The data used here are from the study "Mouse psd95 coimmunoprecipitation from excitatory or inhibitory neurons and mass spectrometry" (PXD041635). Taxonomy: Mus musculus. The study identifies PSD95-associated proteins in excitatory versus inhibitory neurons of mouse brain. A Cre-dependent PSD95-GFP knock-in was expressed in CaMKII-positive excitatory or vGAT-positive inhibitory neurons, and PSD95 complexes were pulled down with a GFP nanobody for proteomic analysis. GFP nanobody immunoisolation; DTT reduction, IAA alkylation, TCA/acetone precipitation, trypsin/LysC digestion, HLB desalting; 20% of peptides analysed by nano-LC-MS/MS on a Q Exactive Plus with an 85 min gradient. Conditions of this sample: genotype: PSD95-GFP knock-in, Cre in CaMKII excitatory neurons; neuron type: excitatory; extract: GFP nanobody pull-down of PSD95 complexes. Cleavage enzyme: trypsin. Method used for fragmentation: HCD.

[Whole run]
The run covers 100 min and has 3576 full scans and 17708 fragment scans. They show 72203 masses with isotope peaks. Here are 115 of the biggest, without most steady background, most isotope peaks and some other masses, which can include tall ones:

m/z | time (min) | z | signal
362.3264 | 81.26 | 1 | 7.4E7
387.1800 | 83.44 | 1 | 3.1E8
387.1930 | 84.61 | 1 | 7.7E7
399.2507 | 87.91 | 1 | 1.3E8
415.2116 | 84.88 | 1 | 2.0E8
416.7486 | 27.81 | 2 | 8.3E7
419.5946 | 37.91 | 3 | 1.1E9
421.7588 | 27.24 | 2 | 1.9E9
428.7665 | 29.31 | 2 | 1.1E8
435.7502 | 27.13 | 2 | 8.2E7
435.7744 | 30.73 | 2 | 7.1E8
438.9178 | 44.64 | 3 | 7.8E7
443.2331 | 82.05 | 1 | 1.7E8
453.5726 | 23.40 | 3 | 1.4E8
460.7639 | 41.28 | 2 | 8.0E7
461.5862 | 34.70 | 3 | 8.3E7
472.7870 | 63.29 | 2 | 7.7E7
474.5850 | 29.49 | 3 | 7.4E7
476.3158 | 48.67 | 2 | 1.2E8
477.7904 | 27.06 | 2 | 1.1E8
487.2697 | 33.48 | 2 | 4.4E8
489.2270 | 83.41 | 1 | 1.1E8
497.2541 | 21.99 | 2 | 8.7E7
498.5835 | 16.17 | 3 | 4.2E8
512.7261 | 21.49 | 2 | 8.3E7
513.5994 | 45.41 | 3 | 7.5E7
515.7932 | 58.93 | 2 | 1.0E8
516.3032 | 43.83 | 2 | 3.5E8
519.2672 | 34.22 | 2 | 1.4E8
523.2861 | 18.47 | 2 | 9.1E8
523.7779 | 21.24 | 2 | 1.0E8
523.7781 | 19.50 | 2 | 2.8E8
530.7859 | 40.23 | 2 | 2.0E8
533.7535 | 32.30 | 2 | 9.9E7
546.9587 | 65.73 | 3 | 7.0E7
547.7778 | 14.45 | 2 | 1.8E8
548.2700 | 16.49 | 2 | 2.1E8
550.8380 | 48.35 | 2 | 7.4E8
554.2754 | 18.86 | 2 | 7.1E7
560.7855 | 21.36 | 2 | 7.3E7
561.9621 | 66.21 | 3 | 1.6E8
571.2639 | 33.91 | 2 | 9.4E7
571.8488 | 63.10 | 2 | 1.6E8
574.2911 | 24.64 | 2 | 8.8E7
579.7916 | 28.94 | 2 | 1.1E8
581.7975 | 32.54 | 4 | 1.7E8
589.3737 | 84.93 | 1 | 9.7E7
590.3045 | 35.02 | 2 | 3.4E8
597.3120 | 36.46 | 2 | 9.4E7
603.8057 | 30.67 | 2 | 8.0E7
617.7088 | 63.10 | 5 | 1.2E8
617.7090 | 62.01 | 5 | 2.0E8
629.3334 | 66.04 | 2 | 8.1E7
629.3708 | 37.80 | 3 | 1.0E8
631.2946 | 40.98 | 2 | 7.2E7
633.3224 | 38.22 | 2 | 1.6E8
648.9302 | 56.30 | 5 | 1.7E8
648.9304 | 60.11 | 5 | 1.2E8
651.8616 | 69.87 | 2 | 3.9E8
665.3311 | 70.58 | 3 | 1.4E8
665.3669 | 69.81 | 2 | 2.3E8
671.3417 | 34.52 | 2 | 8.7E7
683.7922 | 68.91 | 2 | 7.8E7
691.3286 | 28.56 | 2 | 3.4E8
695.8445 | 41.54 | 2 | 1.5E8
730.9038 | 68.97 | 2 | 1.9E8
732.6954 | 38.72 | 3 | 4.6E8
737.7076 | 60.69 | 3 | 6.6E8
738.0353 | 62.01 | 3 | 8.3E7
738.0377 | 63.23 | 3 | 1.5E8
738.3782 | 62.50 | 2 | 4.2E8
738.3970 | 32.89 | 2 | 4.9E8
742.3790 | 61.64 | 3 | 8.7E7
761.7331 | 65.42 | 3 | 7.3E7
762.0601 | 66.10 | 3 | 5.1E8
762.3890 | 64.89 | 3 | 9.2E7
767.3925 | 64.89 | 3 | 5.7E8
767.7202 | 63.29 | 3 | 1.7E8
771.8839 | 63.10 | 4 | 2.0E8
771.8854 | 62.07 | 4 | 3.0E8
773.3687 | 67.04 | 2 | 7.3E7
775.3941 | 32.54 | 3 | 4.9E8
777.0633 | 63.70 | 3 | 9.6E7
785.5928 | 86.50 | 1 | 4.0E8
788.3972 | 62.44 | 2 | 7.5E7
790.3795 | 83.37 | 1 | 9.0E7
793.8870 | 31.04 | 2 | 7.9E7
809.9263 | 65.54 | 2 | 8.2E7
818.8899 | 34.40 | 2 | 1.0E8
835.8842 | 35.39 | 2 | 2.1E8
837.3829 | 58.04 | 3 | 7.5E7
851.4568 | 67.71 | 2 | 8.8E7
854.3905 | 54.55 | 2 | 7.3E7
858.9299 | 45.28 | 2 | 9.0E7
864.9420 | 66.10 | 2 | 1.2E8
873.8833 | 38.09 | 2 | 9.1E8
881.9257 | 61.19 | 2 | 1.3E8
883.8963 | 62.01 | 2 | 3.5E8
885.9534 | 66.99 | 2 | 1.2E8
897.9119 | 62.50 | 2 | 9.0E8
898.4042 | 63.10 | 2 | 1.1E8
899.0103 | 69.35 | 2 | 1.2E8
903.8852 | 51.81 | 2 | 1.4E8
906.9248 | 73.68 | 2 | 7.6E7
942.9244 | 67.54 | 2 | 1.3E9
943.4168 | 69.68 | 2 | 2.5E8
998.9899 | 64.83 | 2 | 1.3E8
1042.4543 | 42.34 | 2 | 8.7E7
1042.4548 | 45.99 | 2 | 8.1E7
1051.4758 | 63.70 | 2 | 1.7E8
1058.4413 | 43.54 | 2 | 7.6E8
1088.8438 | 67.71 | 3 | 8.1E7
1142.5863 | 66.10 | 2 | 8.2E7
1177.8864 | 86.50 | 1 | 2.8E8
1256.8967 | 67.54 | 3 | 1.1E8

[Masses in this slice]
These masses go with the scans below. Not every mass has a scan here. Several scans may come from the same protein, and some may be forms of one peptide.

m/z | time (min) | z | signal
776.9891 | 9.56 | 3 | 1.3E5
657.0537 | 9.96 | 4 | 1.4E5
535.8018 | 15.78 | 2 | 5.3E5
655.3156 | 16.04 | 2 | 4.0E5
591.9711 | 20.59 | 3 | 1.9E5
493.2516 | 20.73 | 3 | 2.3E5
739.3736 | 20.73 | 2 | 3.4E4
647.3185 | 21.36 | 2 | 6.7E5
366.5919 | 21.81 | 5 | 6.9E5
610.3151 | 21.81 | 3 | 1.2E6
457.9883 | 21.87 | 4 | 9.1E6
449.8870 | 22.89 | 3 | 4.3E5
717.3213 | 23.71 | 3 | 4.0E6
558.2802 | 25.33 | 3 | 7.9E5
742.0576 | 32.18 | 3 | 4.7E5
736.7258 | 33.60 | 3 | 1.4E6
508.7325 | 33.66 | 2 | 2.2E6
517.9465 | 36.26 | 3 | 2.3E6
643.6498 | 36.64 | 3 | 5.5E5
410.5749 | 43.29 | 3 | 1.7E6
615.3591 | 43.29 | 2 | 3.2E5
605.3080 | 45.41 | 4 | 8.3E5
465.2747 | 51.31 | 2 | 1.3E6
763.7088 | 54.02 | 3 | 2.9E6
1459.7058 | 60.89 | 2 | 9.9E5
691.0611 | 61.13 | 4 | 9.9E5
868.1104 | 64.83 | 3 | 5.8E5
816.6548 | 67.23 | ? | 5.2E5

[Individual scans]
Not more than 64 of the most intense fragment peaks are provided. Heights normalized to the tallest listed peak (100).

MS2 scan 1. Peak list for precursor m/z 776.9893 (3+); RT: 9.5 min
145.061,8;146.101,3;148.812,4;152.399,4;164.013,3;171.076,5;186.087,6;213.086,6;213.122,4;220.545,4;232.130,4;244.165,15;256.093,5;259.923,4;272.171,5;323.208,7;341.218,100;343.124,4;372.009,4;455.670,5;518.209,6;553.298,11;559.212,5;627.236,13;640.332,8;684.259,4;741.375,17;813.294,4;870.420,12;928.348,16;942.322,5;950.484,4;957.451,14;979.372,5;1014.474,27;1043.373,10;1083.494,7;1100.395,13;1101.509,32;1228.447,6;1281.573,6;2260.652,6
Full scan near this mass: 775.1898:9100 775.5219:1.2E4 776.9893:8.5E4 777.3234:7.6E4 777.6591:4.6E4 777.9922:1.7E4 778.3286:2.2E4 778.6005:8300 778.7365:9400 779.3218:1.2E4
Top hit: TGSEHN(deam)GPM(ox)DGQSGSETSPDPPK
Certainty: 0.85
Other contenders: TGSEHN(deam)GP(ox)MDGQSGSETSPDPPK - 0.05
The peaks do not settle the modification site.
Protein: Heat shock 70 kDa protein 4L (Hspa4l, P48722)
Ion assignments under the best match:
| m/z | ion |
|---|---|
| 145.061 | GS internal |
| 186.087 | GQ internal |
| 213.086 | PD internal |
| 244.165 | y2 |
| 323.208 | y3-H2O |
| 341.218 | y3 |
| 455.670 | b9-H2O(2+) |
| 553.298 | y5 |
| 627.236 | b6 |
| 640.332 | y6 |
| 684.259 | b7 |
| 741.375 | y7 |
| 870.420 | y8 |
| 928.348 | b9 |
| 957.451 | y9 |
| 979.372 | b10-CH4SO |
| 1014.474 | y10 |
| 1043.373 | b10 |
| 1083.494 | y11-H2O |
| 1100.395 | b11 |
| 1101.509 | y11 |
| 1228.447 | b12 |

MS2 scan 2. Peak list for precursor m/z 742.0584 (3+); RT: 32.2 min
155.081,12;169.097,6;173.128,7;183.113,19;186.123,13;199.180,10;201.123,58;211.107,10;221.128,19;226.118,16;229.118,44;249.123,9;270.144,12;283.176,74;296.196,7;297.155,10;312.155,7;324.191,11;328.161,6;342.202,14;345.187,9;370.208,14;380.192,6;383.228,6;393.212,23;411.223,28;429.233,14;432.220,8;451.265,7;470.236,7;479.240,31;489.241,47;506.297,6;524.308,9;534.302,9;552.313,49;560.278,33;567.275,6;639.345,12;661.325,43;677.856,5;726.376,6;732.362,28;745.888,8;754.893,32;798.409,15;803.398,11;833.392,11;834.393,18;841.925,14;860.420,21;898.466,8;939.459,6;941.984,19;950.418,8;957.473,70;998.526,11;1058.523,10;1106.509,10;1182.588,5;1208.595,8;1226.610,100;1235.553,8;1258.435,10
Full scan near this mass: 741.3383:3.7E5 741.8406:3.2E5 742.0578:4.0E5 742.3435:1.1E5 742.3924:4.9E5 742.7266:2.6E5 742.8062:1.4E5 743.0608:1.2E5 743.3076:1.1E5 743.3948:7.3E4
Top hit: EVLSLSSPGKPATPGAATAGSP(ox)GR
Certainty: 0.70
Protein: Adhesion G protein-coupled receptor B2 (Adgrb2, Q8CGM1), if the peptide is right
Ion assignments:
| m/z | ion |
|---|---|
| 155.081 | PG internal |
| 169.097 | PA internal |
| 186.123 | GK internal |
| 201.123 | a2 |
| 211.107 | b2-H2O |
| 226.118 | PGA internal |
| 229.118 | b2 |
| 270.144 | PAT internal |
| 283.176 | PGK internal |
| 297.155 | PGAA internal |
| 324.191 | b3-H2O |
| 328.161 | y3-NH3 |
| 342.202 | b3 |
| 345.187 | y3 |
| 370.208 | SPGK internal |
| 411.223 | b4-H2O |
| 429.233 | b4 |
| 432.220 | y4 |
| 451.265 | PGKPA internal |
| 470.236 | y11-H2O(2+) |
| 479.240 | y11(2+) |
| 489.241 | y5 |
| 524.308 | b5-H2O |
| 552.313 | PGKPAT internal |
| 560.278 | y6 |
| 661.325 | y7 |
| 677.856 | y15(2+) |
| 732.362 | y8 |
| 745.888 | y17-H2O(2+) |
| 754.893 | y17(2+) |
| 798.409 | y18(2+) |
| 803.398 | y9 |
| 841.925 | y19(2+) |
| 860.420 | y10 |
| 898.466 | y20(2+) |
| 939.459 | y11-H2O |
| 941.984 | y21(2+) |
| 957.473 | y11 |
| 998.526 | y22(2+) |
| 1058.523 | y12 |
| 1208.595 | y14-H2O |
| 1226.610 | y14 |

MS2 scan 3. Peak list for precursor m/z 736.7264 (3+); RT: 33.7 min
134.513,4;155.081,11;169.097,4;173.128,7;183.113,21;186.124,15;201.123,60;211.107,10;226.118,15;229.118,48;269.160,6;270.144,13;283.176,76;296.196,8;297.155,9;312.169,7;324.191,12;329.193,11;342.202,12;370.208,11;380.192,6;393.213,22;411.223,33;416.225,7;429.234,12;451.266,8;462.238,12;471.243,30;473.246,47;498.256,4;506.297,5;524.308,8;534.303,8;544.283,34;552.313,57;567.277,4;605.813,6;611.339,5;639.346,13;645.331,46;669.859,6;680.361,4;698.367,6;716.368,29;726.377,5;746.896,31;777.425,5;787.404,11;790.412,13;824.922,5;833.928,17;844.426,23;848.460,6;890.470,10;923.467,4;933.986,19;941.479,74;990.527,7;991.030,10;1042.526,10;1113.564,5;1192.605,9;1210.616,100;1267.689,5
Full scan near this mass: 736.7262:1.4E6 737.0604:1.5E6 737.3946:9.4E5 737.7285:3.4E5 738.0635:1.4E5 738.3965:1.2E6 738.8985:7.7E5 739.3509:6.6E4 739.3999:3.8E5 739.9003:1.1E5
Top hit: EVLSLSSPGKPATPGAATAGSPGR
Certainty: 0.99
Protein: Adhesion G protein-coupled receptor B2 (Adgrb2, Q8CGM1)
Ion assignments:
| m/z | ion |
|---|---|
| 155.081 | PG internal |
| 169.097 | PA internal |
| 186.124 | GK internal |
| 201.123 | a2 |
| 211.107 | b2-H2O |
| 226.118 | PGA internal |
| 229.118 | b2 |
| 270.144 | PAT internal |
| 283.176 | PGK internal |
| 297.155 | PGAA internal |
| 312.169 | y3-NH3 |
| 324.191 | b3-H2O |
| 329.193 | y3 |
| 342.202 | b3 |
| 370.208 | SPGK internal |
| 411.223 | b4-H2O |
| 416.225 | y4 |
| 429.234 | b4 |
| 451.266 | PGKPA internal |
| 462.238 | y11-H2O(2+) |
| 471.243 | y11(2+) |
| 473.246 | y5 |
| 524.308 | b5-H2O |
| 544.283 | y6 |
| 552.313 | PGKPAT internal |
| 605.813 | y14(2+) |
| 611.339 | b6-H2O |
| 645.331 | y7 |
| 669.859 | y15(2+) |
| 698.367 | y16(2+) |
| 716.368 | y8 |
| 746.896 | b16(2+) |
| 787.404 | y9 |
| 790.412 | y18(2+) |
| 824.922 | y19-H2O(2+) |
| 833.928 | y19(2+) |
| 844.426 | y10 |
| 890.470 | y20(2+) |
| 923.467 | y11-H2O |
| 933.986 | y21(2+) |
| 941.479 | y11 |
| 990.527 | y22(2+) |
| 991.030 | y22(2+)+i |
| 1042.526 | y12 |
| 1113.564 | y13 |
| 1192.605 | y14-H2O |
| 1210.616 | y14 |
| 1267.689 | b13 |

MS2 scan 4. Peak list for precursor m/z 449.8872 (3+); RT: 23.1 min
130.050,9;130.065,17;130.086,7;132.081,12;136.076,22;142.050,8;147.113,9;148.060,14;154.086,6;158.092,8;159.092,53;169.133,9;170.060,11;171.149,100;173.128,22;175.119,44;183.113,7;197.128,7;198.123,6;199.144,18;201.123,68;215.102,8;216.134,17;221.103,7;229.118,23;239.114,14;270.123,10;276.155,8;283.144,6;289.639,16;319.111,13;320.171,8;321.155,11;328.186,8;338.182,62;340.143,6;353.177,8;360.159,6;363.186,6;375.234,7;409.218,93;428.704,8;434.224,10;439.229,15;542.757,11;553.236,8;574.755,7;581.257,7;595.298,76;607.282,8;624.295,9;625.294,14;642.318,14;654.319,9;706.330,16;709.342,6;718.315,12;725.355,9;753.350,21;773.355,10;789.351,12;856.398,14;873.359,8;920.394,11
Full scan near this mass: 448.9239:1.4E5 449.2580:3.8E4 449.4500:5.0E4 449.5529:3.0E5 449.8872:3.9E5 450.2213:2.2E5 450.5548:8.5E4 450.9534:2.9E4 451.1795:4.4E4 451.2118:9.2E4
Top hit: TVHTQ(deam)GQWAYR
Certainty: 0.95
Protein: Disks large-associated protein 3 (Dlgap3, Q6PFD5)
Ion assignments:
| m/z | ion |
|---|---|
| 136.076 | imm. Y |
| 158.092 | y1-NH3 |
| 159.092 | imm. W |
| 173.128 | a2 |
| 175.119 | y1 |
| 183.113 | b2-H2O |
| 201.123 | b2 |
| 221.103 | HT-H2O internal |
| 239.114 | HT internal |
| 289.639 | y4-NH3(2+) |
| 320.171 | b3-H2O |
| 321.155 | y2-NH3 |
| 338.182 | b3 |
| 409.218 | y3 |
| 439.229 | b4 |
| 595.298 | y4 |
| 607.282 | b6-H2O |
| 625.294 | b6 |
| 706.330 | y5-NH3 |
| 725.355 | a7 |
| 753.350 | b7 |

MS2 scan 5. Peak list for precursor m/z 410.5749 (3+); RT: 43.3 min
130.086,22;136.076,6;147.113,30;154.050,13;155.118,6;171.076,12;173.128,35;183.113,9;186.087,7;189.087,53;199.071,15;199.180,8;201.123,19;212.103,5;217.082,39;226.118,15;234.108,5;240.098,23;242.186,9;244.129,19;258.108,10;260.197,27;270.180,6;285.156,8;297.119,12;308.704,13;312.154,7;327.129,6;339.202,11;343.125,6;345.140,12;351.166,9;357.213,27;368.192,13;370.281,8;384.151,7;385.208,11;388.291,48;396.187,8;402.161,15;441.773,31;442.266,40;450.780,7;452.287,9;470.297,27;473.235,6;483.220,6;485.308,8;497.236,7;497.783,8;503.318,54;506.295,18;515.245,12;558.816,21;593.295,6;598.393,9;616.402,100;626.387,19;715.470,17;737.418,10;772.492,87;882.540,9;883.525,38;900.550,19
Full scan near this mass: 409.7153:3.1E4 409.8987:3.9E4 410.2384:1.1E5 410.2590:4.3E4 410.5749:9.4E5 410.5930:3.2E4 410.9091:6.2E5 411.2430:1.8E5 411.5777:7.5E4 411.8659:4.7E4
Top hit: LSEQGVLDKLK
Certainty: 0.99
Protein: Glutamate receptor 1 (Gria1, P23818) (or a close relative)
Ion assignments:
| m/z | ion |
|---|---|
| 130.086 | y1-NH3 |
| 147.113 | y1 |
| 173.128 | a2 |
| 183.113 | b2-H2O |
| 186.087 | QG internal |
| 189.087 | SE-CO internal |
| 199.071 | SE-H2O internal |
| 201.123 | b2 |
| 217.082 | SE internal |
| 240.098 | EQ-H2O internal |
| 242.186 | y2-H2O |
| 244.129 | DK internal |
| 258.108 | EQ internal |
| 260.197 | y2 |
| 270.180 | GVL internal |
| 285.156 | QGV internal |
| 308.704 | y5(2+) |
| 312.154 | b3-H2O |
| 327.129 | SEQ-H2O internal |
| 345.140 | SEQ internal |
| 357.213 | LDK internal |
| 370.281 | y3-H2O |
| 385.208 | GVLD internal |
| 388.291 | y3 |
| 402.161 | SEQG internal |
| 441.773 | y8-H2O(2+) |
| 442.266 | y8-NH3(2+) |
| 450.780 | y8(2+) |
| 470.297 | LDKL internal |
| 485.308 | y4-H2O |
| 497.236 | b5-H2O |
| 503.318 | y4 |
| 506.295 | y9-H2O(2+) |
| 515.245 | b5 |
| 558.816 | y10(2+) |
| 598.393 | y5-H2O |
| 616.402 | y5 |
| 715.470 | y6 |
| 772.492 | y7 |
| 882.540 | y8-H2O |
| 883.525 | y8-NH3 |
| 900.550 | y8 |

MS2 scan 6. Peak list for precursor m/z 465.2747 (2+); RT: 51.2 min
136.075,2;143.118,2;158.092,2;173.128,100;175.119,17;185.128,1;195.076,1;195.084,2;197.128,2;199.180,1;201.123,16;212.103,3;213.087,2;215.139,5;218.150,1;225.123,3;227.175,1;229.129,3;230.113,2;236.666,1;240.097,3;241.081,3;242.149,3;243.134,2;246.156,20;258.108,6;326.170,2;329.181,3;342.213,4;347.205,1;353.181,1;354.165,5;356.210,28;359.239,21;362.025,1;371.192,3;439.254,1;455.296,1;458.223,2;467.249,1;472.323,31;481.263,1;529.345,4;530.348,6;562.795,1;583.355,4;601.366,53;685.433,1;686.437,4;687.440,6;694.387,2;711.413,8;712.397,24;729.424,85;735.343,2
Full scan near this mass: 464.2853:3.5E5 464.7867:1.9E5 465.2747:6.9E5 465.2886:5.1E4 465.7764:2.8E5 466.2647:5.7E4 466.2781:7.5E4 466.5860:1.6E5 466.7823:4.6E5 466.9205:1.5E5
Top hit: SLQELLAR
Certainty: 0.99
Protein: Adhesion G protein-coupled receptor B2 (Adgrb2, Q8CGM1)
Ion assignments:
| m/z | ion |
|---|---|
| 158.092 | y1-NH3 |
| 173.128 | a2 |
| 175.119 | y1 |
| 185.128 | LA internal |
| 199.180 | LL-CO internal |
| 201.123 | b2 |
| 215.139 | EL-CO internal |
| 225.123 | EL-H2O internal |
| 227.175 | LL internal |
| 229.129 | y2-NH3 |
| 230.113 | QE-CO internal |
| 236.666 | y4(2+) |
| 240.097 | QE-H2O internal |
| 242.149 | LQ internal |
| 243.134 | EL internal |
| 246.156 | y2 |
| 258.108 | QE internal |
| 329.181 | b3 |
| 342.213 | y3-NH3 |
| 353.181 | LQE-H2O internal |
| 356.210 | y6-H2O(2+) |
| 359.239 | y3 |
| 371.192 | LQE internal |
| 455.296 | y4-NH3 |
| 458.223 | b4 |
| 472.323 | y4 |
| 583.355 | y5-H2O |
| 601.366 | y5 |
| 711.413 | y6-H2O |
| 712.397 | y6-NH3 |
| 729.424 | y6 |

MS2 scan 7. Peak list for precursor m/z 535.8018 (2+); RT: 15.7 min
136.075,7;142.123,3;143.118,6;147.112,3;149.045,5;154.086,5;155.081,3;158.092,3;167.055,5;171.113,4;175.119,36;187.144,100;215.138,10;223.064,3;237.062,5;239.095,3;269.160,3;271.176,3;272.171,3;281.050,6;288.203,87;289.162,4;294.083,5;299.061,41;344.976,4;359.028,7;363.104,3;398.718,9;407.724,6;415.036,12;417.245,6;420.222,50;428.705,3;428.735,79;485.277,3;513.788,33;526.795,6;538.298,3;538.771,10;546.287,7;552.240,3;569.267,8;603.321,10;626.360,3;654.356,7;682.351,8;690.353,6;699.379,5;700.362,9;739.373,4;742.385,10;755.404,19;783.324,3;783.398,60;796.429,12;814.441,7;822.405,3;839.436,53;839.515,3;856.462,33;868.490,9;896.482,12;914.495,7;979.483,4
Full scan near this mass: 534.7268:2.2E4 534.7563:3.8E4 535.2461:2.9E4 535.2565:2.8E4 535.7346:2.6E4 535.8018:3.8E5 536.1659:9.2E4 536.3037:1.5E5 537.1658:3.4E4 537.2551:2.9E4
Top hit: TIPGREELR
Certainty: 0.99
Protein: Disks large-associated protein 3 (Dlgap3, Q6PFD5)
Ion assignments:
| m/z | ion |
|---|---|
| 155.081 | PG internal |
| 158.092 | y1-NH3 |
| 175.119 | y1 |
| 187.144 | a2 |
| 215.138 | b2 |
| 271.176 | y2-NH3 |
| 288.203 | y2 |
| 417.245 | y3 |
| 420.222 | y7-NH3(2+) |
| 428.735 | y7(2+) |
| 485.277 | y8(2+) |
| 526.795 | p-H2O(2+) |
| 546.287 | y4 |
| 569.267 | PGREE internal |
| 626.360 | a6 |
| 654.356 | b6 |
| 682.351 | PGREEL internal |
| 742.385 | y6-NH3 |
| 755.404 | a7 |
| 783.398 | b7 |
| 839.436 | y7-NH3 |
| 856.462 | y7 |
| 868.490 | a8 |
| 896.482 | b8 |

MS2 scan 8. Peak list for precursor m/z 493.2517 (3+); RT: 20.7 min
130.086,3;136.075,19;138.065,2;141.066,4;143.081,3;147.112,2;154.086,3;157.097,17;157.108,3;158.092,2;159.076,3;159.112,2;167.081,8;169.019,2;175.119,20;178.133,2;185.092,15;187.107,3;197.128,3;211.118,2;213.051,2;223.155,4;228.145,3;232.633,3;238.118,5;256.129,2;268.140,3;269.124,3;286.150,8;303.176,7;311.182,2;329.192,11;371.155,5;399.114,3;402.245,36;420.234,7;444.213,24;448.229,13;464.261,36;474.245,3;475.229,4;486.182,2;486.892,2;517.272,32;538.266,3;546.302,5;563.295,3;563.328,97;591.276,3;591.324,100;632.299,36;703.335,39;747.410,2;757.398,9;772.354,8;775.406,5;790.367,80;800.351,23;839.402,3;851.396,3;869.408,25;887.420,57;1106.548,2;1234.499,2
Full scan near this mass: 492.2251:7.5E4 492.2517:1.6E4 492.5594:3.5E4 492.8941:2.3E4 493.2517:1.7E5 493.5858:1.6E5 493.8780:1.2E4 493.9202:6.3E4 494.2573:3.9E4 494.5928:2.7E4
Top hit: RATYVPSADDVQR
Certainty: 0.99
Protein: Adhesion G protein-coupled receptor B2 (Adgrb2, Q8CGM1)
Ion assignments:
| m/z | ion |
|---|---|
| 136.075 | imm. Y |
| 141.066 | SA-H2O internal |
| 157.097 | PS-CO internal |
| 157.108 | y1-H2O |
| 158.092 | y1-NH3 |
| 159.076 | SA internal |
| 167.081 | PS-H2O internal |
| 175.119 | y1 |
| 185.092 | PS internal |
| 197.128 | VP internal |
| 211.118 | b2-NH3 |
| 228.145 | b2 |
| 238.118 | b4-NH3(2+) |
| 256.129 | PSA internal |
| 286.150 | y2-NH3 |
| 303.176 | y2 |
| 311.182 | b3-H2O |
| 329.192 | b3 |
| 371.155 | PSAD internal |
| 402.245 | y3 |
| 444.213 | y8(2+) |
| 474.245 | b4-H2O |
| 475.229 | b4-NH3 |
| 486.182 | PSADD internal |
| 517.272 | y4 |
| 563.328 | a5 |
| 591.324 | b5 |
| 632.299 | y5 |
| 703.335 | y6 |
| 747.410 | a7 |
| 757.398 | b7-H2O |
| 772.354 | y7-H2O |
| 775.406 | b7 |
| 790.367 | y7 |
| 869.408 | y8-H2O |
| 887.420 | y8 |

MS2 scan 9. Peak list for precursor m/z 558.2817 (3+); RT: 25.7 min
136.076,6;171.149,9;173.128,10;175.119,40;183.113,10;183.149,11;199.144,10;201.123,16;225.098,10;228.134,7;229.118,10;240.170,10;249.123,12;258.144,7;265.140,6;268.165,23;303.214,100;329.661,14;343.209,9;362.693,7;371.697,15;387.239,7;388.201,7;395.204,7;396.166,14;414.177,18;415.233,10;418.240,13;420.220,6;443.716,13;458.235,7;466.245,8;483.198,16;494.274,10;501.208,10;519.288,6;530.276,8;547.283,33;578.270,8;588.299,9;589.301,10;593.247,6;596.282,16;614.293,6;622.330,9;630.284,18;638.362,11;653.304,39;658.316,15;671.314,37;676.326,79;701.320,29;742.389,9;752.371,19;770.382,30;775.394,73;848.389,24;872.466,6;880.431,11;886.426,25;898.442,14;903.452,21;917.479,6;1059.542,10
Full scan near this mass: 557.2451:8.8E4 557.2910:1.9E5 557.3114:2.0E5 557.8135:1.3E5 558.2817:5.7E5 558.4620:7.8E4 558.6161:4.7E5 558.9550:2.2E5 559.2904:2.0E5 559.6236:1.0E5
Top hit: EFHSIGVQVEEDKR
Certainty: 0.99
Protein: Disks large-associated protein 3 (Dlgap3, Q6PFD5)
Ion assignments:
| m/z | ion |
|---|---|
| 173.128 | SI-CO internal |
| 175.119 | y1 |
| 183.113 | SI-H2O internal |
| 201.123 | SI internal |
| 225.098 | HS internal |
| 228.134 | VQ internal |
| 229.118 | VE internal |
| 249.123 | a2 |
| 258.144 | SIG internal |
| 265.140 | y4-H2O(2+) |
| 303.214 | y2 |
| 329.661 | y5-H2O(2+) |
| 388.201 | y6(2+) |
| 395.204 | HSIG internal |
| 396.166 | b3-H2O |
| 414.177 | b3 |
| 418.240 | y3 |
| 443.716 | y7-NH3(2+) |
| 466.245 | y12(3+) |
| 483.198 | b4-H2O |
| 501.208 | b4 |
| 530.276 | y9(2+) |
| 547.283 | y4 |
| 596.282 | b5-H2O |
| 614.293 | b5 |
| 653.304 | b6-H2O |
| 658.316 | y5-H2O |
| 671.314 | b6 |
| 676.326 | y5 |
| 742.389 | a7 |
| 752.371 | b7-H2O |
| 770.382 | b7 |
| 775.394 | y6 |
| 880.431 | b8-H2O |
| 886.426 | y7-NH3 |
| 898.442 | b8 |
| 903.452 | y7 |
| 1059.542 | y9 |

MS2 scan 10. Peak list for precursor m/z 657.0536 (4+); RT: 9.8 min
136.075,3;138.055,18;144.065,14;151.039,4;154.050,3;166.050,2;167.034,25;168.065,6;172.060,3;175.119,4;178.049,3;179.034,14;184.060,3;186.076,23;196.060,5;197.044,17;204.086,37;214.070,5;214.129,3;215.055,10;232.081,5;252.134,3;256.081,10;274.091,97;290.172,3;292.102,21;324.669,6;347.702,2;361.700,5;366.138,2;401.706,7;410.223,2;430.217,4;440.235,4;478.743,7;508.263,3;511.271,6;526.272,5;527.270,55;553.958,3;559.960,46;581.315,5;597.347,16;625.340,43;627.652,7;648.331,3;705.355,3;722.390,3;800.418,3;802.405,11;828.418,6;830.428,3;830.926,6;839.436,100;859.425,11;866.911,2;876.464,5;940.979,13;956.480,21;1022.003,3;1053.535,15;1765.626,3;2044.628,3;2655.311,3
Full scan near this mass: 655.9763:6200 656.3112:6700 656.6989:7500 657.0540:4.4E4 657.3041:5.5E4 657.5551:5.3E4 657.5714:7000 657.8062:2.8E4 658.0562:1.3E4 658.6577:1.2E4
Top hit: GRGPGT(O-HexNAc1Hex1NeuAc2)VPPGPGHAHQR
Certainty: 0.90
Protein: Adhesion G protein-coupled receptor B2 (Adgrb2, Q8CGM1)
Ion assignments:
| m/z | ion |
|---|---|
| 138.055 | oxonium HexNAc fragment |
| 144.065 | oxonium HexNAc fragment |
| 168.065 | oxonium HexNAc-2H2O |
| 175.119 | y1 |
| 186.076 | oxonium HexNAc-H2O |
| 204.086 | oxonium HexNAc |
| 214.129 | b2 |
| 252.134 | PPG internal |
| 274.091 | oxonium NeuAc-H2O |
| 292.102 | oxonium NeuAc |
| 324.669 | y5(2+) |
| 361.700 | b8(2+) |
| 366.138 | oxonium HexHexNAc |
| 401.706 | y7(2+) |
| 410.223 | b9(2+) |
| 430.217 | y8(2+) |
| 440.235 | y3 |
| 478.743 | y9(2+) |
| 508.263 | b6-H2O |
| 511.271 | y4 |
| 526.272 | b6 |
| 527.270 | y10(2+) |
| 559.960 | Y0(3+) |
| 597.347 | a7 |
| 625.340 | b7 |
| 627.652 | Y1(3+) |
| 648.331 | y5 |
| 705.355 | y6 |
| 722.390 | b8 |
| 802.405 | y7 |
| 839.436 | Y0(2+) |
| 859.425 | y8 |
| 876.464 | b10 |
| 940.979 | Y1(2+) |
| 956.480 | y9 |
| 1053.535 | y10 |

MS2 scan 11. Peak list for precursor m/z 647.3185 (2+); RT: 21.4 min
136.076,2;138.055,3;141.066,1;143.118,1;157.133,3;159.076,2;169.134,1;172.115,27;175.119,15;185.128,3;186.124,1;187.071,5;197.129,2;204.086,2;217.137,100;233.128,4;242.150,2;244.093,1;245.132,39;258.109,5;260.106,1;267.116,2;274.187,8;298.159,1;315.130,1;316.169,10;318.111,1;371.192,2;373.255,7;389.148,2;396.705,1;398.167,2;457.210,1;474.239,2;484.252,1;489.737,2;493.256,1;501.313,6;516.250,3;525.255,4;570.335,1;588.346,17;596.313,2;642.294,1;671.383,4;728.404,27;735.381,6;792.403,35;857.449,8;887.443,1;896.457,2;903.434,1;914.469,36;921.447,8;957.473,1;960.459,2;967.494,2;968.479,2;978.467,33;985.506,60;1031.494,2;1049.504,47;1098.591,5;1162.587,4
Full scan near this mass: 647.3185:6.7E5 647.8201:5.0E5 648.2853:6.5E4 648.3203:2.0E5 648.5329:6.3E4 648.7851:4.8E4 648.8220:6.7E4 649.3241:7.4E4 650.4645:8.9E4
Top hit: MLAGEGM(ox)SQVVR
Certainty: 0.99
Protein: Adhesion G protein-coupled receptor B2 (Adgrb2, Q8CGM1)
Ion assignments:
| m/z | ion |
|---|---|
| 157.133 | LA-CO internal |
| 159.076 | GE-CO internal |
| 175.119 | y1 |
| 185.128 | LA internal |
| 187.071 | GE internal |
| 217.137 | a2 |
| 242.150 | LAG internal |
| 244.093 | GEG internal |
| 245.132 | b2 |
| 258.109 | AGE internal |
| 274.187 | y2 |
| 298.159 | b3-H2O |
| 315.130 | AGEG internal |
| 316.169 | b3 |
| 371.192 | LAGE internal |
| 373.255 | y3 |
| 396.705 | y7(2+) |
| 489.737 | y9(2+) |
| 493.256 | y10-CH4SO(2+) |
| 501.313 | y4 |
| 516.250 | y10-H2O(2+) |
| 525.255 | y10(2+) |
| 570.335 | y5-H2O |
| 588.346 | y5 |
| 642.294 | b7-CH4SO |
| 671.383 | y6-CH4SO |
| 728.404 | y7-CH4SO |
| 735.381 | y6 |
| 792.403 | y7 |
| 857.449 | y8-CH4SO |
| 903.434 | y8-H2O |
| 914.469 | y9-CH4SO |
| 921.447 | y8 |
| 960.459 | y9-H2O |
| 978.467 | y9 |
| 985.506 | y10-CH4SO |
| 1031.494 | y10-H2O |
| 1049.504 | y10 |
| 1098.591 | y11-CH4SO |
| 1162.587 | y11 |

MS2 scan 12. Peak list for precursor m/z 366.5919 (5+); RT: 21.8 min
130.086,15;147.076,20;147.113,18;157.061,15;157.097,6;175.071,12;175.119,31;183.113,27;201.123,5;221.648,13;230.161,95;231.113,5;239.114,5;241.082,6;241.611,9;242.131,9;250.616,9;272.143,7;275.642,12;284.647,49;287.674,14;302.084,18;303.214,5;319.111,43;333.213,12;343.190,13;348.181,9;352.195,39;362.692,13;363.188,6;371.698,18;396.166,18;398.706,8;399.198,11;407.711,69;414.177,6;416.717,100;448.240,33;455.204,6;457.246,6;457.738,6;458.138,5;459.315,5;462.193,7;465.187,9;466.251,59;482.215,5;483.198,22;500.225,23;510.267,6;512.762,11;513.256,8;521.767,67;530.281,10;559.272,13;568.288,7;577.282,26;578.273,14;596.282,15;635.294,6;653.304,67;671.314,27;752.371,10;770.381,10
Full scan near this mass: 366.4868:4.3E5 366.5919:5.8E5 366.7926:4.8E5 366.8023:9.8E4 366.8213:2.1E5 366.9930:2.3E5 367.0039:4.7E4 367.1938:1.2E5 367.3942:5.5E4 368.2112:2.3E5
Compared with scan 9, this peptide measures about 156.10 Da heavier. Shared peaks include scan 9's b3, b6, b7 and y1. Shifted by that mass, divided by the ion's charge: that scan's y2 to 459.315 (y3 here), y6(2+) to 466.251 (y7(2+) here).
Top hit: EFHSIGVQVEEDKRR
Certainty: 0.99
Protein: Disks large-associated protein 3 (Dlgap3, Q6PFD5)
Ion assignments:
| m/z | ion |
|---|---|
| 157.097 | GV internal |
| 175.119 | y1 |
| 183.113 | SI-H2O internal |
| 201.123 | SI internal |
| 221.648 | y3-NH3(2+) |
| 230.161 | y3(2+) |
| 287.674 | y4(2+) |
| 343.190 | y5-H2O(2+) |
| 352.195 | y5(2+) |
| 363.188 | p-NH3(5+) |
| 396.166 | b3-H2O |
| 407.711 | y6-H2O(2+) |
| 414.177 | b3 |
| 416.717 | y6(2+) |
| 457.246 | y7-H2O(2+) |
| 457.738 | y7-NH3(2+) |
| 459.315 | y3 |
| 466.251 | y7(2+) |
| 483.198 | b4-H2O |
| 521.767 | y8-NH3(2+) |
| 530.281 | y8(2+) |
| 596.282 | b5-H2O |
| 653.304 | b6-H2O |
| 671.314 | b6 |
| 752.371 | b7-H2O |
| 770.381 | b7 |

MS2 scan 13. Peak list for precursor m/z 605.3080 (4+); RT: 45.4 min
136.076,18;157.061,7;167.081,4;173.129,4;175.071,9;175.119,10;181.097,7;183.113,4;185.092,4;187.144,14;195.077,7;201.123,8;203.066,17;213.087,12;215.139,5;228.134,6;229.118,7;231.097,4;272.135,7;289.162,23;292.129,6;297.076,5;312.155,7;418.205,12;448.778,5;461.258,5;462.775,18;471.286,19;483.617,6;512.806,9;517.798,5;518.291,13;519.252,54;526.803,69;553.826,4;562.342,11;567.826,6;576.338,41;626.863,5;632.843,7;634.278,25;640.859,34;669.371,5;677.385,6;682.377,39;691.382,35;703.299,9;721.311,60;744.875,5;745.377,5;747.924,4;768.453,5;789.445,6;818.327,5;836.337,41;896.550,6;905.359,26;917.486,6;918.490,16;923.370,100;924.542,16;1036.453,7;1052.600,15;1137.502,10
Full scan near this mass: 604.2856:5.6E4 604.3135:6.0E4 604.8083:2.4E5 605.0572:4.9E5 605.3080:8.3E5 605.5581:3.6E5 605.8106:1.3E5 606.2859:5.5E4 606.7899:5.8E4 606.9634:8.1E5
Top hit: KWRPSIGVQVETISDSDTENR at M+1
Certainty: 0.99
Protein: Disks large-associated protein 3 (Dlgap3, Q6PFD5)
Ion assignments:
| m/z | ion |
|---|---|
| 167.081 | PS-H2O internal |
| 173.129 | SI-CO internal |
| 175.071 | SD-CO internal |
| 175.119 | y1 |
| 183.113 | SI-H2O internal |
| 185.092 | PS internal |
| 187.144 | TI-CO internal |
| 201.123 | SI internal |
| 203.066 | SD internal |
| 213.087 | ET-H2O internal |
| 215.139 | TI internal |
| 228.134 | VQ internal |
| 229.118 | VE internal |
| 231.097 | ET internal |
| 272.135 | y2-NH3 |
| 289.162 | y2 |
| 418.205 | y3 |
| 461.258 | b12(3+) |
| 462.775 | b8(2+) |
| 471.286 | b3 |
| 517.798 | b9-H2O(2+) |
| 518.291 | b9-NH3(2+) |
| 519.252 | y4 |
| 526.803 | b9(2+) |
| 567.826 | b10-NH3(2+) |
| 576.338 | b10(2+) |
| 634.278 | y5 |
| 640.859 | b11(2+) |
| 682.377 | b12-H2O(2+) |
| 691.382 | b12(2+) |
| 703.299 | y6-H2O |
| 721.311 | y6 |
| 747.924 | b13(2+) |
| 768.453 | b6 |
| 818.327 | y7-H2O |
| 836.337 | y7 |
| 896.550 | a8 |
| 905.359 | y8-H2O |
| 923.370 | y8 |
| 924.542 | b8 |
| 1036.453 | y9 |
| 1052.600 | b9 |
| 1137.502 | y10 |

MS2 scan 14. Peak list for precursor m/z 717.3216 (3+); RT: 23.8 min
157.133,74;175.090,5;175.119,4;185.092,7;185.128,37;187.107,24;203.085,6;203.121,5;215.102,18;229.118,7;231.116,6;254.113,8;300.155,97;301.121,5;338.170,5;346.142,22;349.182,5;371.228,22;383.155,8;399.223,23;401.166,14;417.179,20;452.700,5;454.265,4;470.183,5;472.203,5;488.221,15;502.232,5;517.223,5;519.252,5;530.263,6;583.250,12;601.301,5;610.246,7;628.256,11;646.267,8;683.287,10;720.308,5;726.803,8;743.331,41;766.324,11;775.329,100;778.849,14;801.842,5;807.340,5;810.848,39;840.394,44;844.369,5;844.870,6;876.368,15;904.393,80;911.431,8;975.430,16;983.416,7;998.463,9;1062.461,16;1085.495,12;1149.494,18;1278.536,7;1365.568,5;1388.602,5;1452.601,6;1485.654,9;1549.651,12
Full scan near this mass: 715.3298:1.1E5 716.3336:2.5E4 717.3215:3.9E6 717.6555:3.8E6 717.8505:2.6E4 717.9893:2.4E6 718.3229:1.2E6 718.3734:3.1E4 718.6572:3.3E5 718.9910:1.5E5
Top hit: AIDVMAPSSESSAPSHSM(ox)SSR
Certainty: 0.99
Protein: Isoform 2 of Disks large-associated protein 4 (Dlgap4, B1AZP2-2)
Ion assignments:
| m/z | ion |
|---|---|
| 157.133 | a2 |
| 175.090 | MA-CO internal |
| 175.119 | y1 |
| 185.092 | PS internal |
| 185.128 | b2 |
| 187.107 | DV-CO internal |
| 203.085 | MA internal |
| 203.121 | VM-CO internal |
| 215.102 | DV internal |
| 229.118 | ID internal |
| 231.116 | VM internal |
| 300.155 | b3 |
| 346.142 | DVM internal |
| 349.182 | y3 |
| 371.228 | a4 |
| 399.223 | b4 |
| 401.166 | PSSE internal |
| 417.179 | DVMA internal |
| 452.700 | y8(2+) |
| 488.221 | y9(2+) |
| 519.252 | y5-CH4SO |
| 530.263 | b5 |
| 583.250 | y5 |
| 601.301 | b6 |
| 683.287 | y13(2+) |
| 720.308 | y6 |
| 726.803 | y14(2+) |
| 743.331 | y15-CH4SO(2+) |
| 766.324 | y15-H2O(2+) |
| 775.329 | y15(2+) |
| 778.849 | y16-CH4SO(2+) |
| 801.842 | y16-H2O(2+) |
| 807.340 | y7 |
| 810.848 | y16(2+) |
| 840.394 | y8-CH4SO |
| 844.369 | y17-CH4SO(2+) |
| 844.870 | y17-CH4SO(2+)+i |
| 876.368 | y17(2+) |
| 904.393 | y8 |
| 911.431 | y9-CH4SO |
| 975.430 | y9 |
| 983.416 | y19(2+) |
| 998.463 | y10-CH4SO |
| 1062.461 | y10 |
| 1085.495 | y11-CH4SO |
| 1149.494 | y11 |
| 1278.536 | y12 |
| 1365.568 | y13 |
| 1388.602 | y14-CH4SO |
| 1452.601 | y14 |
| 1485.654 | y15-CH4SO |
| 1549.651 | y15 |

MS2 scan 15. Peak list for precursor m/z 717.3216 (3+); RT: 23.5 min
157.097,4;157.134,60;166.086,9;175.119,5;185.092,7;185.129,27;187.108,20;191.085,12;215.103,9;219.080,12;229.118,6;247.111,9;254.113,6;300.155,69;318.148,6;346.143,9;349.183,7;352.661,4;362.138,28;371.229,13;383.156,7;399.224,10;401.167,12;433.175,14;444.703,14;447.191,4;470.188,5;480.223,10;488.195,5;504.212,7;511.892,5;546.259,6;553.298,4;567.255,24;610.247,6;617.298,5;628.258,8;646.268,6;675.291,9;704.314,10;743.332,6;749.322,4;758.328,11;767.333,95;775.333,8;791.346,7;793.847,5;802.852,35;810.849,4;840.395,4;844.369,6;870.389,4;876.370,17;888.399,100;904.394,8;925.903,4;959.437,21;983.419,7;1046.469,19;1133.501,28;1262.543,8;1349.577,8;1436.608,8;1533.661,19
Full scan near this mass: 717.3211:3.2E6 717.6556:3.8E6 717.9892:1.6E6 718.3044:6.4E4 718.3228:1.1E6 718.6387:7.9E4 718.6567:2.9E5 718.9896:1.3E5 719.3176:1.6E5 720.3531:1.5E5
The same precursor as scan 14 and at about the same time. A modification may sit on another residue here, which would move the fragments between the two sites. Recurring here: scan 14's b2, b3, b4, y1, y3, y17(2+) and y19(2+).
Top hit: AIDVM(ox)APSSESSAPSHSMSSR
Certainty: 0.99
Protein: Isoform 2 of Disks large-associated protein 4 (Dlgap4, B1AZP2-2)
Ion assignments:
| m/z | ion |
|---|---|
| 157.097 | PS-CO internal |
| 157.134 | a2 |
| 175.119 | y1 |
| 185.092 | PS internal |
| 185.129 | b2 |
| 187.108 | DV-CO internal |
| 191.085 | M(ox)A-CO internal |
| 215.103 | DV internal |
| 219.080 | M(ox)A internal |
| 229.118 | ID internal |
| 247.111 | VM(ox) internal |
| 300.155 | b3 |
| 318.148 | VM(ox)A internal |
| 349.183 | y3 |
| 352.661 | y6(2+) |
| 362.138 | DVM(ox) internal |
| 371.229 | a4 |
| 399.224 | b4 |
| 401.167 | PSSE internal |
| 433.175 | DVM(ox)A internal |
| 444.703 | y8(2+) |
| 480.223 | y4 |
| 488.195 | PSSES internal |
| 546.259 | b5 |
| 553.298 | b6-CH4SO |
| 567.255 | y5 |
| 617.298 | b6 |
| 675.291 | y13(2+) |
| 704.314 | y6 |
| 758.328 | y15-H2O(2+) |
| 767.333 | y15(2+) |
| 791.346 | y7 |
| 793.847 | y16-H2O(2+) |
| 802.852 | y16(2+) |
| 844.369 | y17-CH4SO(2+) |
| 876.370 | y17(2+) |
| 925.903 | y18(2+) |
| 959.437 | y9 |
| 983.419 | y19(2+) |
| 1046.469 | y10 |
| 1133.501 | y11 |
| 1349.577 | y13 |
| 1436.608 | y14 |
| 1533.661 | y15 |

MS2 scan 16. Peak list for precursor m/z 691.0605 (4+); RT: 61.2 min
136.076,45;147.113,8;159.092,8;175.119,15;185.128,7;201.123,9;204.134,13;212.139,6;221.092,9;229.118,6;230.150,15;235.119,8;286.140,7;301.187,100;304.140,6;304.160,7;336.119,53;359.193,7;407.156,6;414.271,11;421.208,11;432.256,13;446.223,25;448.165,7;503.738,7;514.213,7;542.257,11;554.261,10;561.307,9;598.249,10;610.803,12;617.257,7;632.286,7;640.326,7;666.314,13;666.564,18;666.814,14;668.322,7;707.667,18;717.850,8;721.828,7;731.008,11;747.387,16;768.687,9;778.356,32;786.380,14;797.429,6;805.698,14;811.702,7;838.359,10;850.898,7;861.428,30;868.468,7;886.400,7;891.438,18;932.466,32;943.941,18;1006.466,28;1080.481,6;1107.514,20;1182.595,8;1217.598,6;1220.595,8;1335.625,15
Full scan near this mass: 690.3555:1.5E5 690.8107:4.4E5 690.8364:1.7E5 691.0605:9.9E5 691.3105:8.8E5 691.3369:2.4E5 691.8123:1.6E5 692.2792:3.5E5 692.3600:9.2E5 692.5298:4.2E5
Top hit: not identified

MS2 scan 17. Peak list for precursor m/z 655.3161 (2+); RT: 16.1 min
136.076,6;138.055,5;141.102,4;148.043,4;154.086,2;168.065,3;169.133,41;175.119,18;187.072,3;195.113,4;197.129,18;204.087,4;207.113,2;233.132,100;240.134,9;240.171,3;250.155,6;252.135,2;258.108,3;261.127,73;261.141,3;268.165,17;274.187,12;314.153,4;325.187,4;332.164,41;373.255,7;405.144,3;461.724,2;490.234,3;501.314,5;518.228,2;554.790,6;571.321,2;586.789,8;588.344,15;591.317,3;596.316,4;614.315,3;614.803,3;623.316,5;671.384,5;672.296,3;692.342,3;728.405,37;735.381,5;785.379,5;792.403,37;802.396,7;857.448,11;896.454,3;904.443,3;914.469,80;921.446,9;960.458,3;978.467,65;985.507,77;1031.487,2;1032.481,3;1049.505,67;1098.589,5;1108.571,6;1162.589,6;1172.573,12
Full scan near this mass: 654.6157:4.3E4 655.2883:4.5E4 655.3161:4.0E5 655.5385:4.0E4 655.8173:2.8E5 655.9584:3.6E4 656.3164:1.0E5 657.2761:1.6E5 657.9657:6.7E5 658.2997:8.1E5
Against scan 11, the neutral mass is about 16.00 Da heavier. Shared peaks include scan 11's y4, y5, y6, y7, y8, y9, y10 and y11. Shifted by that mass: that scan's b2 to 261.127, b3 to 332.164.
Top hit: M(ox)LAGEGM(ox)SQVVR
Certainty: 0.99
Protein: Adhesion G protein-coupled receptor B2 (Adgrb2, Q8CGM1)
Ion assignments:
| m/z | ion |
|---|---|
| 175.119 | y1 |
| 187.072 | GE internal |
| 197.129 | b2-CH4SO |
| 233.132 | a2 |
| 258.108 | AGE internal |
| 261.127 | b2 |
| 268.165 | b3-CH4SO |
| 274.187 | y2 |
| 314.153 | b3-H2O |
| 325.187 | b4-CH4SO |
| 332.164 | b3 |
| 373.255 | y3 |
| 490.234 | a5 |
| 501.314 | y4 |
| 518.228 | b5 |
| 571.321 | y5-NH3 |
| 588.344 | y5 |
| 623.316 | p-CH4SO(2+) |
| 671.384 | y6-CH4SO |
| 728.405 | y7-CH4SO |
| 735.381 | y6 |
| 792.403 | y7 |
| 857.448 | y8-CH4SO |
| 914.469 | y9-CH4SO |
| 921.446 | y8 |
| 960.458 | y9-H2O |
| 978.467 | y9 |
| 985.507 | y10-CH4SO |
| 1031.487 | y10-H2O |
| 1032.481 | y10-NH3 |
| 1049.505 | y10 |
| 1098.589 | y11-CH4SO |
| 1162.589 | y11 |

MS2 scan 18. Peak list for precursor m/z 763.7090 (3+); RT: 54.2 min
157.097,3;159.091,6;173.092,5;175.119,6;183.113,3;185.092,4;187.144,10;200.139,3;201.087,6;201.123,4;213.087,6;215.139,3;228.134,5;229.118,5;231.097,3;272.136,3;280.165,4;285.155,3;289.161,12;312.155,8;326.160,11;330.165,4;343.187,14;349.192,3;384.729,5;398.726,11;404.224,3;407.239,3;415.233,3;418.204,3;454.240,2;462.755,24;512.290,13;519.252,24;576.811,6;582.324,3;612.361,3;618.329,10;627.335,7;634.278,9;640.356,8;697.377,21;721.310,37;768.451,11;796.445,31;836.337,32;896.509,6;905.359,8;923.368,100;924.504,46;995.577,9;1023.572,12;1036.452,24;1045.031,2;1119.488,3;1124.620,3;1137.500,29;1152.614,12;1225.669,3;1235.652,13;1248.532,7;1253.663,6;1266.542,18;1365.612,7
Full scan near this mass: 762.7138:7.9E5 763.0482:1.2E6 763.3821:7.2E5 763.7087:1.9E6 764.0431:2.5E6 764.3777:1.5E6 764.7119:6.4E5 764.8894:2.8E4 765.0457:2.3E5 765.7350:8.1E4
Top hit: WRPSIGVQVETISDSDTENR
Certainty: 0.98
Protein: Disks large-associated protein 3 (Dlgap3, Q6PFD5)
Ion assignments:
| m/z | ion |
|---|---|
| 157.097 | GV internal |
| 159.091 | imm. W |
| 175.119 | y1 |
| 183.113 | SI-H2O internal |
| 185.092 | PS internal |
| 187.144 | TI-CO internal |
| 200.139 | VQ-CO internal |
| 201.123 | SI internal |
| 213.087 | ET-H2O internal |
| 215.139 | TI internal |
| 228.134 | VQ internal |
| 229.118 | VE internal |
| 231.097 | ET internal |
| 272.136 | y2-NH3 |
| 285.155 | GVQ internal |
| 289.161 | y2 |
| 312.155 | VET-H2O internal |
| 326.160 | b2-NH3 |
| 330.165 | VET internal |
| 343.187 | b2 |
| 349.192 | b6(2+) |
| 398.726 | b7(2+) |
| 418.204 | y3 |
| 454.240 | b8-NH3(2+) |
| 462.755 | b8(2+) |
| 512.290 | b9(2+) |
| 519.252 | y4 |
| 576.811 | b10(2+) |
| 582.324 | PSIGVQ internal |
| 612.361 | a5 |
| 618.329 | b11-H2O(2+) |
| 627.335 | b11(2+) |
| 634.278 | y5 |
| 640.356 | b5 |
| 697.377 | b6 |
| 721.310 | y6 |
| 768.451 | a7 |
| 796.445 | b7 |
| 836.337 | y7 |
| 896.509 | a8 |
| 905.359 | y8-H2O |
| 923.368 | y8 |
| 924.504 | b8 |
| 995.577 | a9 |
| 1023.572 | b9 |
| 1036.452 | y9 |
| 1119.488 | y10-H2O |
| 1124.620 | a10 |
| 1137.500 | y10 |
| 1152.614 | b10 |
| 1225.669 | a11 |
| 1235.652 | b11-H2O |
| 1248.532 | y11-H2O |
| 1253.663 | b11 |
| 1266.542 | y11 |
| 1365.612 | y12 |

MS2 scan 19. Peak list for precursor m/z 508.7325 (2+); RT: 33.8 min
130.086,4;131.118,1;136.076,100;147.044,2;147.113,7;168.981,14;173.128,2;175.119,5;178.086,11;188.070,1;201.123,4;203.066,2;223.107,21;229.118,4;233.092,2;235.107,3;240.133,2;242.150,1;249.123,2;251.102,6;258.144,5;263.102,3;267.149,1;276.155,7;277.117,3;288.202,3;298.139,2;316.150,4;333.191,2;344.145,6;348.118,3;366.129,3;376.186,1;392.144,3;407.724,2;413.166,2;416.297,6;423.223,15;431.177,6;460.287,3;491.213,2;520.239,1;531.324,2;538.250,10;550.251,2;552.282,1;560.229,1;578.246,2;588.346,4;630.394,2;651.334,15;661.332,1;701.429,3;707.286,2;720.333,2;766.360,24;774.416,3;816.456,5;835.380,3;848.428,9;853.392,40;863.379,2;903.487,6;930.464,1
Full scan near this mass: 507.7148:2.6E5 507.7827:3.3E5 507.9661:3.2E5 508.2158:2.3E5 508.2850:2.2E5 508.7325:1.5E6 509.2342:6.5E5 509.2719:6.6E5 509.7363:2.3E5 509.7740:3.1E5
Top hit: YSDLDFEK
Certainty: 0.99
Protein: Adhesion G protein-coupled receptor B2 (Adgrb2, Q8CGM1) (or a close relative)
Ion assignments:
| m/z | ion |
|---|---|
| 130.086 | y1-NH3 |
| 136.076 | imm. Y |
| 147.113 | y1 |
| 201.123 | DL-CO internal |
| 203.066 | SD internal |
| 223.107 | a2 |
| 229.118 | DL internal |
| 233.092 | b2-H2O |
| 235.107 | DF-CO internal |
| 249.123 | FE-CO internal |
| 251.102 | b2 |
| 258.144 | y2-H2O |
| 263.102 | DF internal |
| 276.155 | y2 |
| 277.117 | FE internal |
| 298.139 | SDL-H2O internal |
| 316.150 | SDL internal |
| 344.145 | DLD internal |
| 348.118 | b3-H2O |
| 366.129 | b3 |
| 376.186 | LDF internal |
| 392.144 | DFE internal |
| 423.223 | y3 |
| 431.177 | SDLD internal |
| 491.213 | DLDF internal |
| 520.239 | y4-H2O |
| 538.250 | y4 |
| 651.334 | y5 |
| 766.360 | y6 |
| 835.380 | y7-H2O |
| 853.392 | y7 |

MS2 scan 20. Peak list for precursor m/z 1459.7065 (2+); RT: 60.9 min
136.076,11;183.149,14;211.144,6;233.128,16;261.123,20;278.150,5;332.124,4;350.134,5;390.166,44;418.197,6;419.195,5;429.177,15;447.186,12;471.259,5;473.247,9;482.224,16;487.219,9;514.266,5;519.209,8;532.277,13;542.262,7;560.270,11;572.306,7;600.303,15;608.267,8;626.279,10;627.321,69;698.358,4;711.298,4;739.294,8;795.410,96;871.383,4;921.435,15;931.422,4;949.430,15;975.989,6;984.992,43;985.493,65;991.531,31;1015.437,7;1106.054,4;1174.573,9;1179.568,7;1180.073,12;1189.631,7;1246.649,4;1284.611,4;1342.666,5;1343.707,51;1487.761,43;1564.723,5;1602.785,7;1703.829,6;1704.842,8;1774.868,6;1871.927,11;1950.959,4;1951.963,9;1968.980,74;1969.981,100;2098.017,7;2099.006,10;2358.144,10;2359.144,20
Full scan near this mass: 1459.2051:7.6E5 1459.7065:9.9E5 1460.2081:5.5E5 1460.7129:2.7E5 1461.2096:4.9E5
Top hit: EGYPLPYEPPATDGSPGPTPVPAPGPGSGR at M+1
Certainty: 0.99
Protein: Disks large-associated protein 3 (Dlgap3, Q6PFD5)
Ion assignments:
| m/z | ion |
|---|---|
| 136.076 | imm. Y |
| 183.149 | PL-CO internal |
| 211.144 | PL internal |
| 233.128 | YP-CO internal |
| 261.123 | YP internal |
| 332.124 | b3-H2O |
| 350.134 | b3 |
| 390.166 | PYE internal |
| 419.195 | a4 |
| 429.177 | b4-H2O |
| 447.186 | b4 |
| 471.259 | YPLP internal |
| 473.247 | y5 |
| 482.224 | PPATD internal |
| 487.219 | PYEP internal |
| 532.277 | a5 |
| 542.262 | b5-H2O |
| 560.270 | b5 |
| 600.303 | PLPYE internal |
| 627.321 | y7 |
| 698.358 | y8 |
| 795.410 | y9 |
| 921.435 | a8 |
| 931.422 | b8-H2O |
| 949.430 | b8 |
| 975.989 | y22-H2O(2+) |
| 984.992 | y22(2+) |
| 985.493 | y22(2+)+i |
| 991.531 | y11 |
| 1179.568 | y25(2+) |
| 1180.073 | y25(2+)+i |
| 1189.631 | y13 |
| 1246.649 | y14 |
| 1343.707 | y15 |
| 1487.761 | y17 |
| 1602.785 | y18 |
| 1703.829 | y19 |
| 1704.842 | y19+i |
| 1774.868 | y20 |
| 1871.927 | y21 |
| 1950.959 | y22-H2O |
| 1951.963 | y22-NH3 |
| 1968.980 | y22 |
| 1969.981 | y22+i |
| 2098.017 | y23 |
| 2099.006 | y23+i |
| 2358.144 | y25 |
| 2359.144 | y25+i |

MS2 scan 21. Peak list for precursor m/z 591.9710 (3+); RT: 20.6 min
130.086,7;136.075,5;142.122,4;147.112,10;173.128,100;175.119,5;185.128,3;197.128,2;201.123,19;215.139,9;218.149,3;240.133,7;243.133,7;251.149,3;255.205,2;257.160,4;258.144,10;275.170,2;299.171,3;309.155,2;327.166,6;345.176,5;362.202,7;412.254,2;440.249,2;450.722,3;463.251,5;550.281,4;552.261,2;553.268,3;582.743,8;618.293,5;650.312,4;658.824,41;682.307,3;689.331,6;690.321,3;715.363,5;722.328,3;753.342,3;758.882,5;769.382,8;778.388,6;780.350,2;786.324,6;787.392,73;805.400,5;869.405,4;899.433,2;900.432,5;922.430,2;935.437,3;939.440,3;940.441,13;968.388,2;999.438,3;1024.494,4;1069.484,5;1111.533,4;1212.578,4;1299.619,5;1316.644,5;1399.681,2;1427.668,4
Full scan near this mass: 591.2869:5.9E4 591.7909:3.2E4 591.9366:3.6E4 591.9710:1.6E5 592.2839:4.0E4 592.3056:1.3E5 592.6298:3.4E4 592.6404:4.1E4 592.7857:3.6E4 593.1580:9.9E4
Top hit: SIGSLPEREPSASTSQK
Certainty: 0.99
Protein: G protein-regulated inducer of neurite outgrowth 1 (Gprin1, Q3UNH4)
Ion assignments:
| m/z | ion |
|---|---|
| 130.086 | y1-NH3 |
| 147.112 | y1 |
| 173.128 | a2 |
| 201.123 | b2 |
| 240.133 | b3-H2O |
| 257.160 | y2-H2O |
| 258.144 | b3 |
| 275.170 | y2 |
| 327.166 | b4-H2O |
| 345.176 | b4 |
| 362.202 | y3 |
| 440.249 | b5-H2O |
| 463.251 | y4 |
| 550.281 | y5 |
| 650.312 | y12-NH3(2+) |
| 658.824 | y12(2+) |
| 715.363 | y13(2+) |
| 758.882 | y14(2+) |
| 778.388 | y15-H2O(2+) |
| 787.392 | y15(2+) |
| 805.400 | y8 |
| 1299.619 | y12-NH3 |
| 1316.644 | y12 |

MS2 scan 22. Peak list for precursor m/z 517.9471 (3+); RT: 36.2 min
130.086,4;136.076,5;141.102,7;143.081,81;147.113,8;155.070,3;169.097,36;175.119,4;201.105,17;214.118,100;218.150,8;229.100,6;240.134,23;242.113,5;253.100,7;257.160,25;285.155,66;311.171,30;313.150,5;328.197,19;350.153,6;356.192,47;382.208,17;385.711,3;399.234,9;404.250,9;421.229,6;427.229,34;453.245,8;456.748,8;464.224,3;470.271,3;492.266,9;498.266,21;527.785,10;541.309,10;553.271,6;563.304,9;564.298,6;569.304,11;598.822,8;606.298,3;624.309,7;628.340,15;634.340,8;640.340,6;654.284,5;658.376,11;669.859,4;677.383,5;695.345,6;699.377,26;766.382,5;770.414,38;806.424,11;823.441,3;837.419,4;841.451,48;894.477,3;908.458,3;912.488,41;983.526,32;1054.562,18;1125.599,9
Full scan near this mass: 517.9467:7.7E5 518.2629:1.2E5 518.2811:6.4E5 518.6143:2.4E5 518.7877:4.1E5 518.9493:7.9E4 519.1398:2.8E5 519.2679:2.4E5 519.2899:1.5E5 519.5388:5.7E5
Top hit: no reliable match

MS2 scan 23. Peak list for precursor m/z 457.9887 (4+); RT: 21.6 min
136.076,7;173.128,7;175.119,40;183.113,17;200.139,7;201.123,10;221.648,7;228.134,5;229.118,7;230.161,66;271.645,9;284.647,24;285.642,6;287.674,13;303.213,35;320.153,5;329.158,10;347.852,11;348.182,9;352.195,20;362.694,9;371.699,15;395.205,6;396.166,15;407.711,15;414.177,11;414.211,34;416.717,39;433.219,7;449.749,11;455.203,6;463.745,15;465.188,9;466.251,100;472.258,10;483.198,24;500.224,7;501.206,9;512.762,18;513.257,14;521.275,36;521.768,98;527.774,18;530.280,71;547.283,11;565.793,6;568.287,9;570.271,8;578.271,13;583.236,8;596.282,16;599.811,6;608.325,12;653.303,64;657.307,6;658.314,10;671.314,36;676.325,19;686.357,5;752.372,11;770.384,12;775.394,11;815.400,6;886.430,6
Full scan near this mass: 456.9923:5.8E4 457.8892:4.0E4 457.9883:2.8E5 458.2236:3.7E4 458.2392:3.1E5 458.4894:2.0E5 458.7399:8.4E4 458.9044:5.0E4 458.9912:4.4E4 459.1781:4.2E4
Top hit: no reliable match

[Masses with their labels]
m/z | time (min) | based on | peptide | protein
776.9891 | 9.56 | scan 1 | TGSEHN(deam)GPM(ox)DGQSGSETSPDPPK (site uncertain) | Hspa4l
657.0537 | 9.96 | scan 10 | GRGPGT(O-HexNAc1Hex1NeuAc2)VPPGPGHAHQR | Adgrb2
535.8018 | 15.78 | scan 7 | TIPGREELR | Dlgap3
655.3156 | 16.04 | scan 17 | M(ox)LAGEGM(ox)SQVVR | Adgrb2
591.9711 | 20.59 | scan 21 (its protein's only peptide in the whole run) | SIGSLPEREPSASTSQK | Gprin1 (rests on one peptide)
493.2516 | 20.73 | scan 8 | RATYVPSADDVQR | Adgrb2
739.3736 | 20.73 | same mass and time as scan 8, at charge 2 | RATYVPSADDVQR | Adgrb2
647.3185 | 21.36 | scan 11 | MLAGEGM(ox)SQVVR | Adgrb2
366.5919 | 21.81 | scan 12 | EFHSIGVQVEEDKRR | Dlgap3
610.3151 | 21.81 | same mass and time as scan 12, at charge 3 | EFHSIGVQVEEDKRR | Dlgap3
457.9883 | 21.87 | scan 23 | unassigned | -
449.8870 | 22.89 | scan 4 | TVHTQ(deam)GQWAYR | Dlgap3
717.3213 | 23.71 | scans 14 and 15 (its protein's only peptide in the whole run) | AIDVM(ox)APSSESSAPSHSMSSR | Dlgap4 (rests on one peptide)
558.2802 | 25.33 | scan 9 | EFHSIGVQVEEDKR | Dlgap3
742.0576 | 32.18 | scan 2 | EVLSLSSPGKPATPGAATAGSP(ox)GR (uncertain) | Adgrb2, if the peptide is right
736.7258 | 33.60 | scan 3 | EVLSLSSPGKPATPGAATAGSPGR | Adgrb2
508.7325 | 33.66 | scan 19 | YSDLDFEK | Adgrb2 (or a close relative)
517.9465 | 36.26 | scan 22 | unassigned | -
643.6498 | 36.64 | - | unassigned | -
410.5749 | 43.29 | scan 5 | LSEQGVLDKLK | Gria1 (or a close relative)
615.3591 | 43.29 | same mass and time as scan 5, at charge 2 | LSEQGVLDKLK | Gria1 (or a close relative)
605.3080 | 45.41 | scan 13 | KWRPSIGVQVETISDSDTENR at M+1 | Dlgap3
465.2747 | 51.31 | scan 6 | SLQELLAR | Adgrb2
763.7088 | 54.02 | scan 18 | WRPSIGVQVETISDSDTENR | Dlgap3
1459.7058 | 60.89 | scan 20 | EGYPLPYEPPATDGSPGPTPVPAPGPGSGR at M+1 | Dlgap3
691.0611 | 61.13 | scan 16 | unassigned | -
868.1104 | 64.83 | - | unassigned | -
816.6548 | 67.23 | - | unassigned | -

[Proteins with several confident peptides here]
- Scans 3, 6, 8, 10, 11, 17 and 19: 6 peptides of Adhesion G protein-coupled receptor B2 (Adgrb2, Q8CGM1). These scans cover residues 600-619, 643-655, 755-795 and 1460-1467 of its 1561 residues. 1 of the peptides could also come from a close relative. Scan 2 may belong here too.
- Scans 4, 7, 9, 12, 13, 18 and 20: 7 peptides of Disks large-associated protein 3 (Dlgap3, Q6PFD5). These scans cover residues 613-621, 628-648, 652-666 and 728-768 of its 977 residues.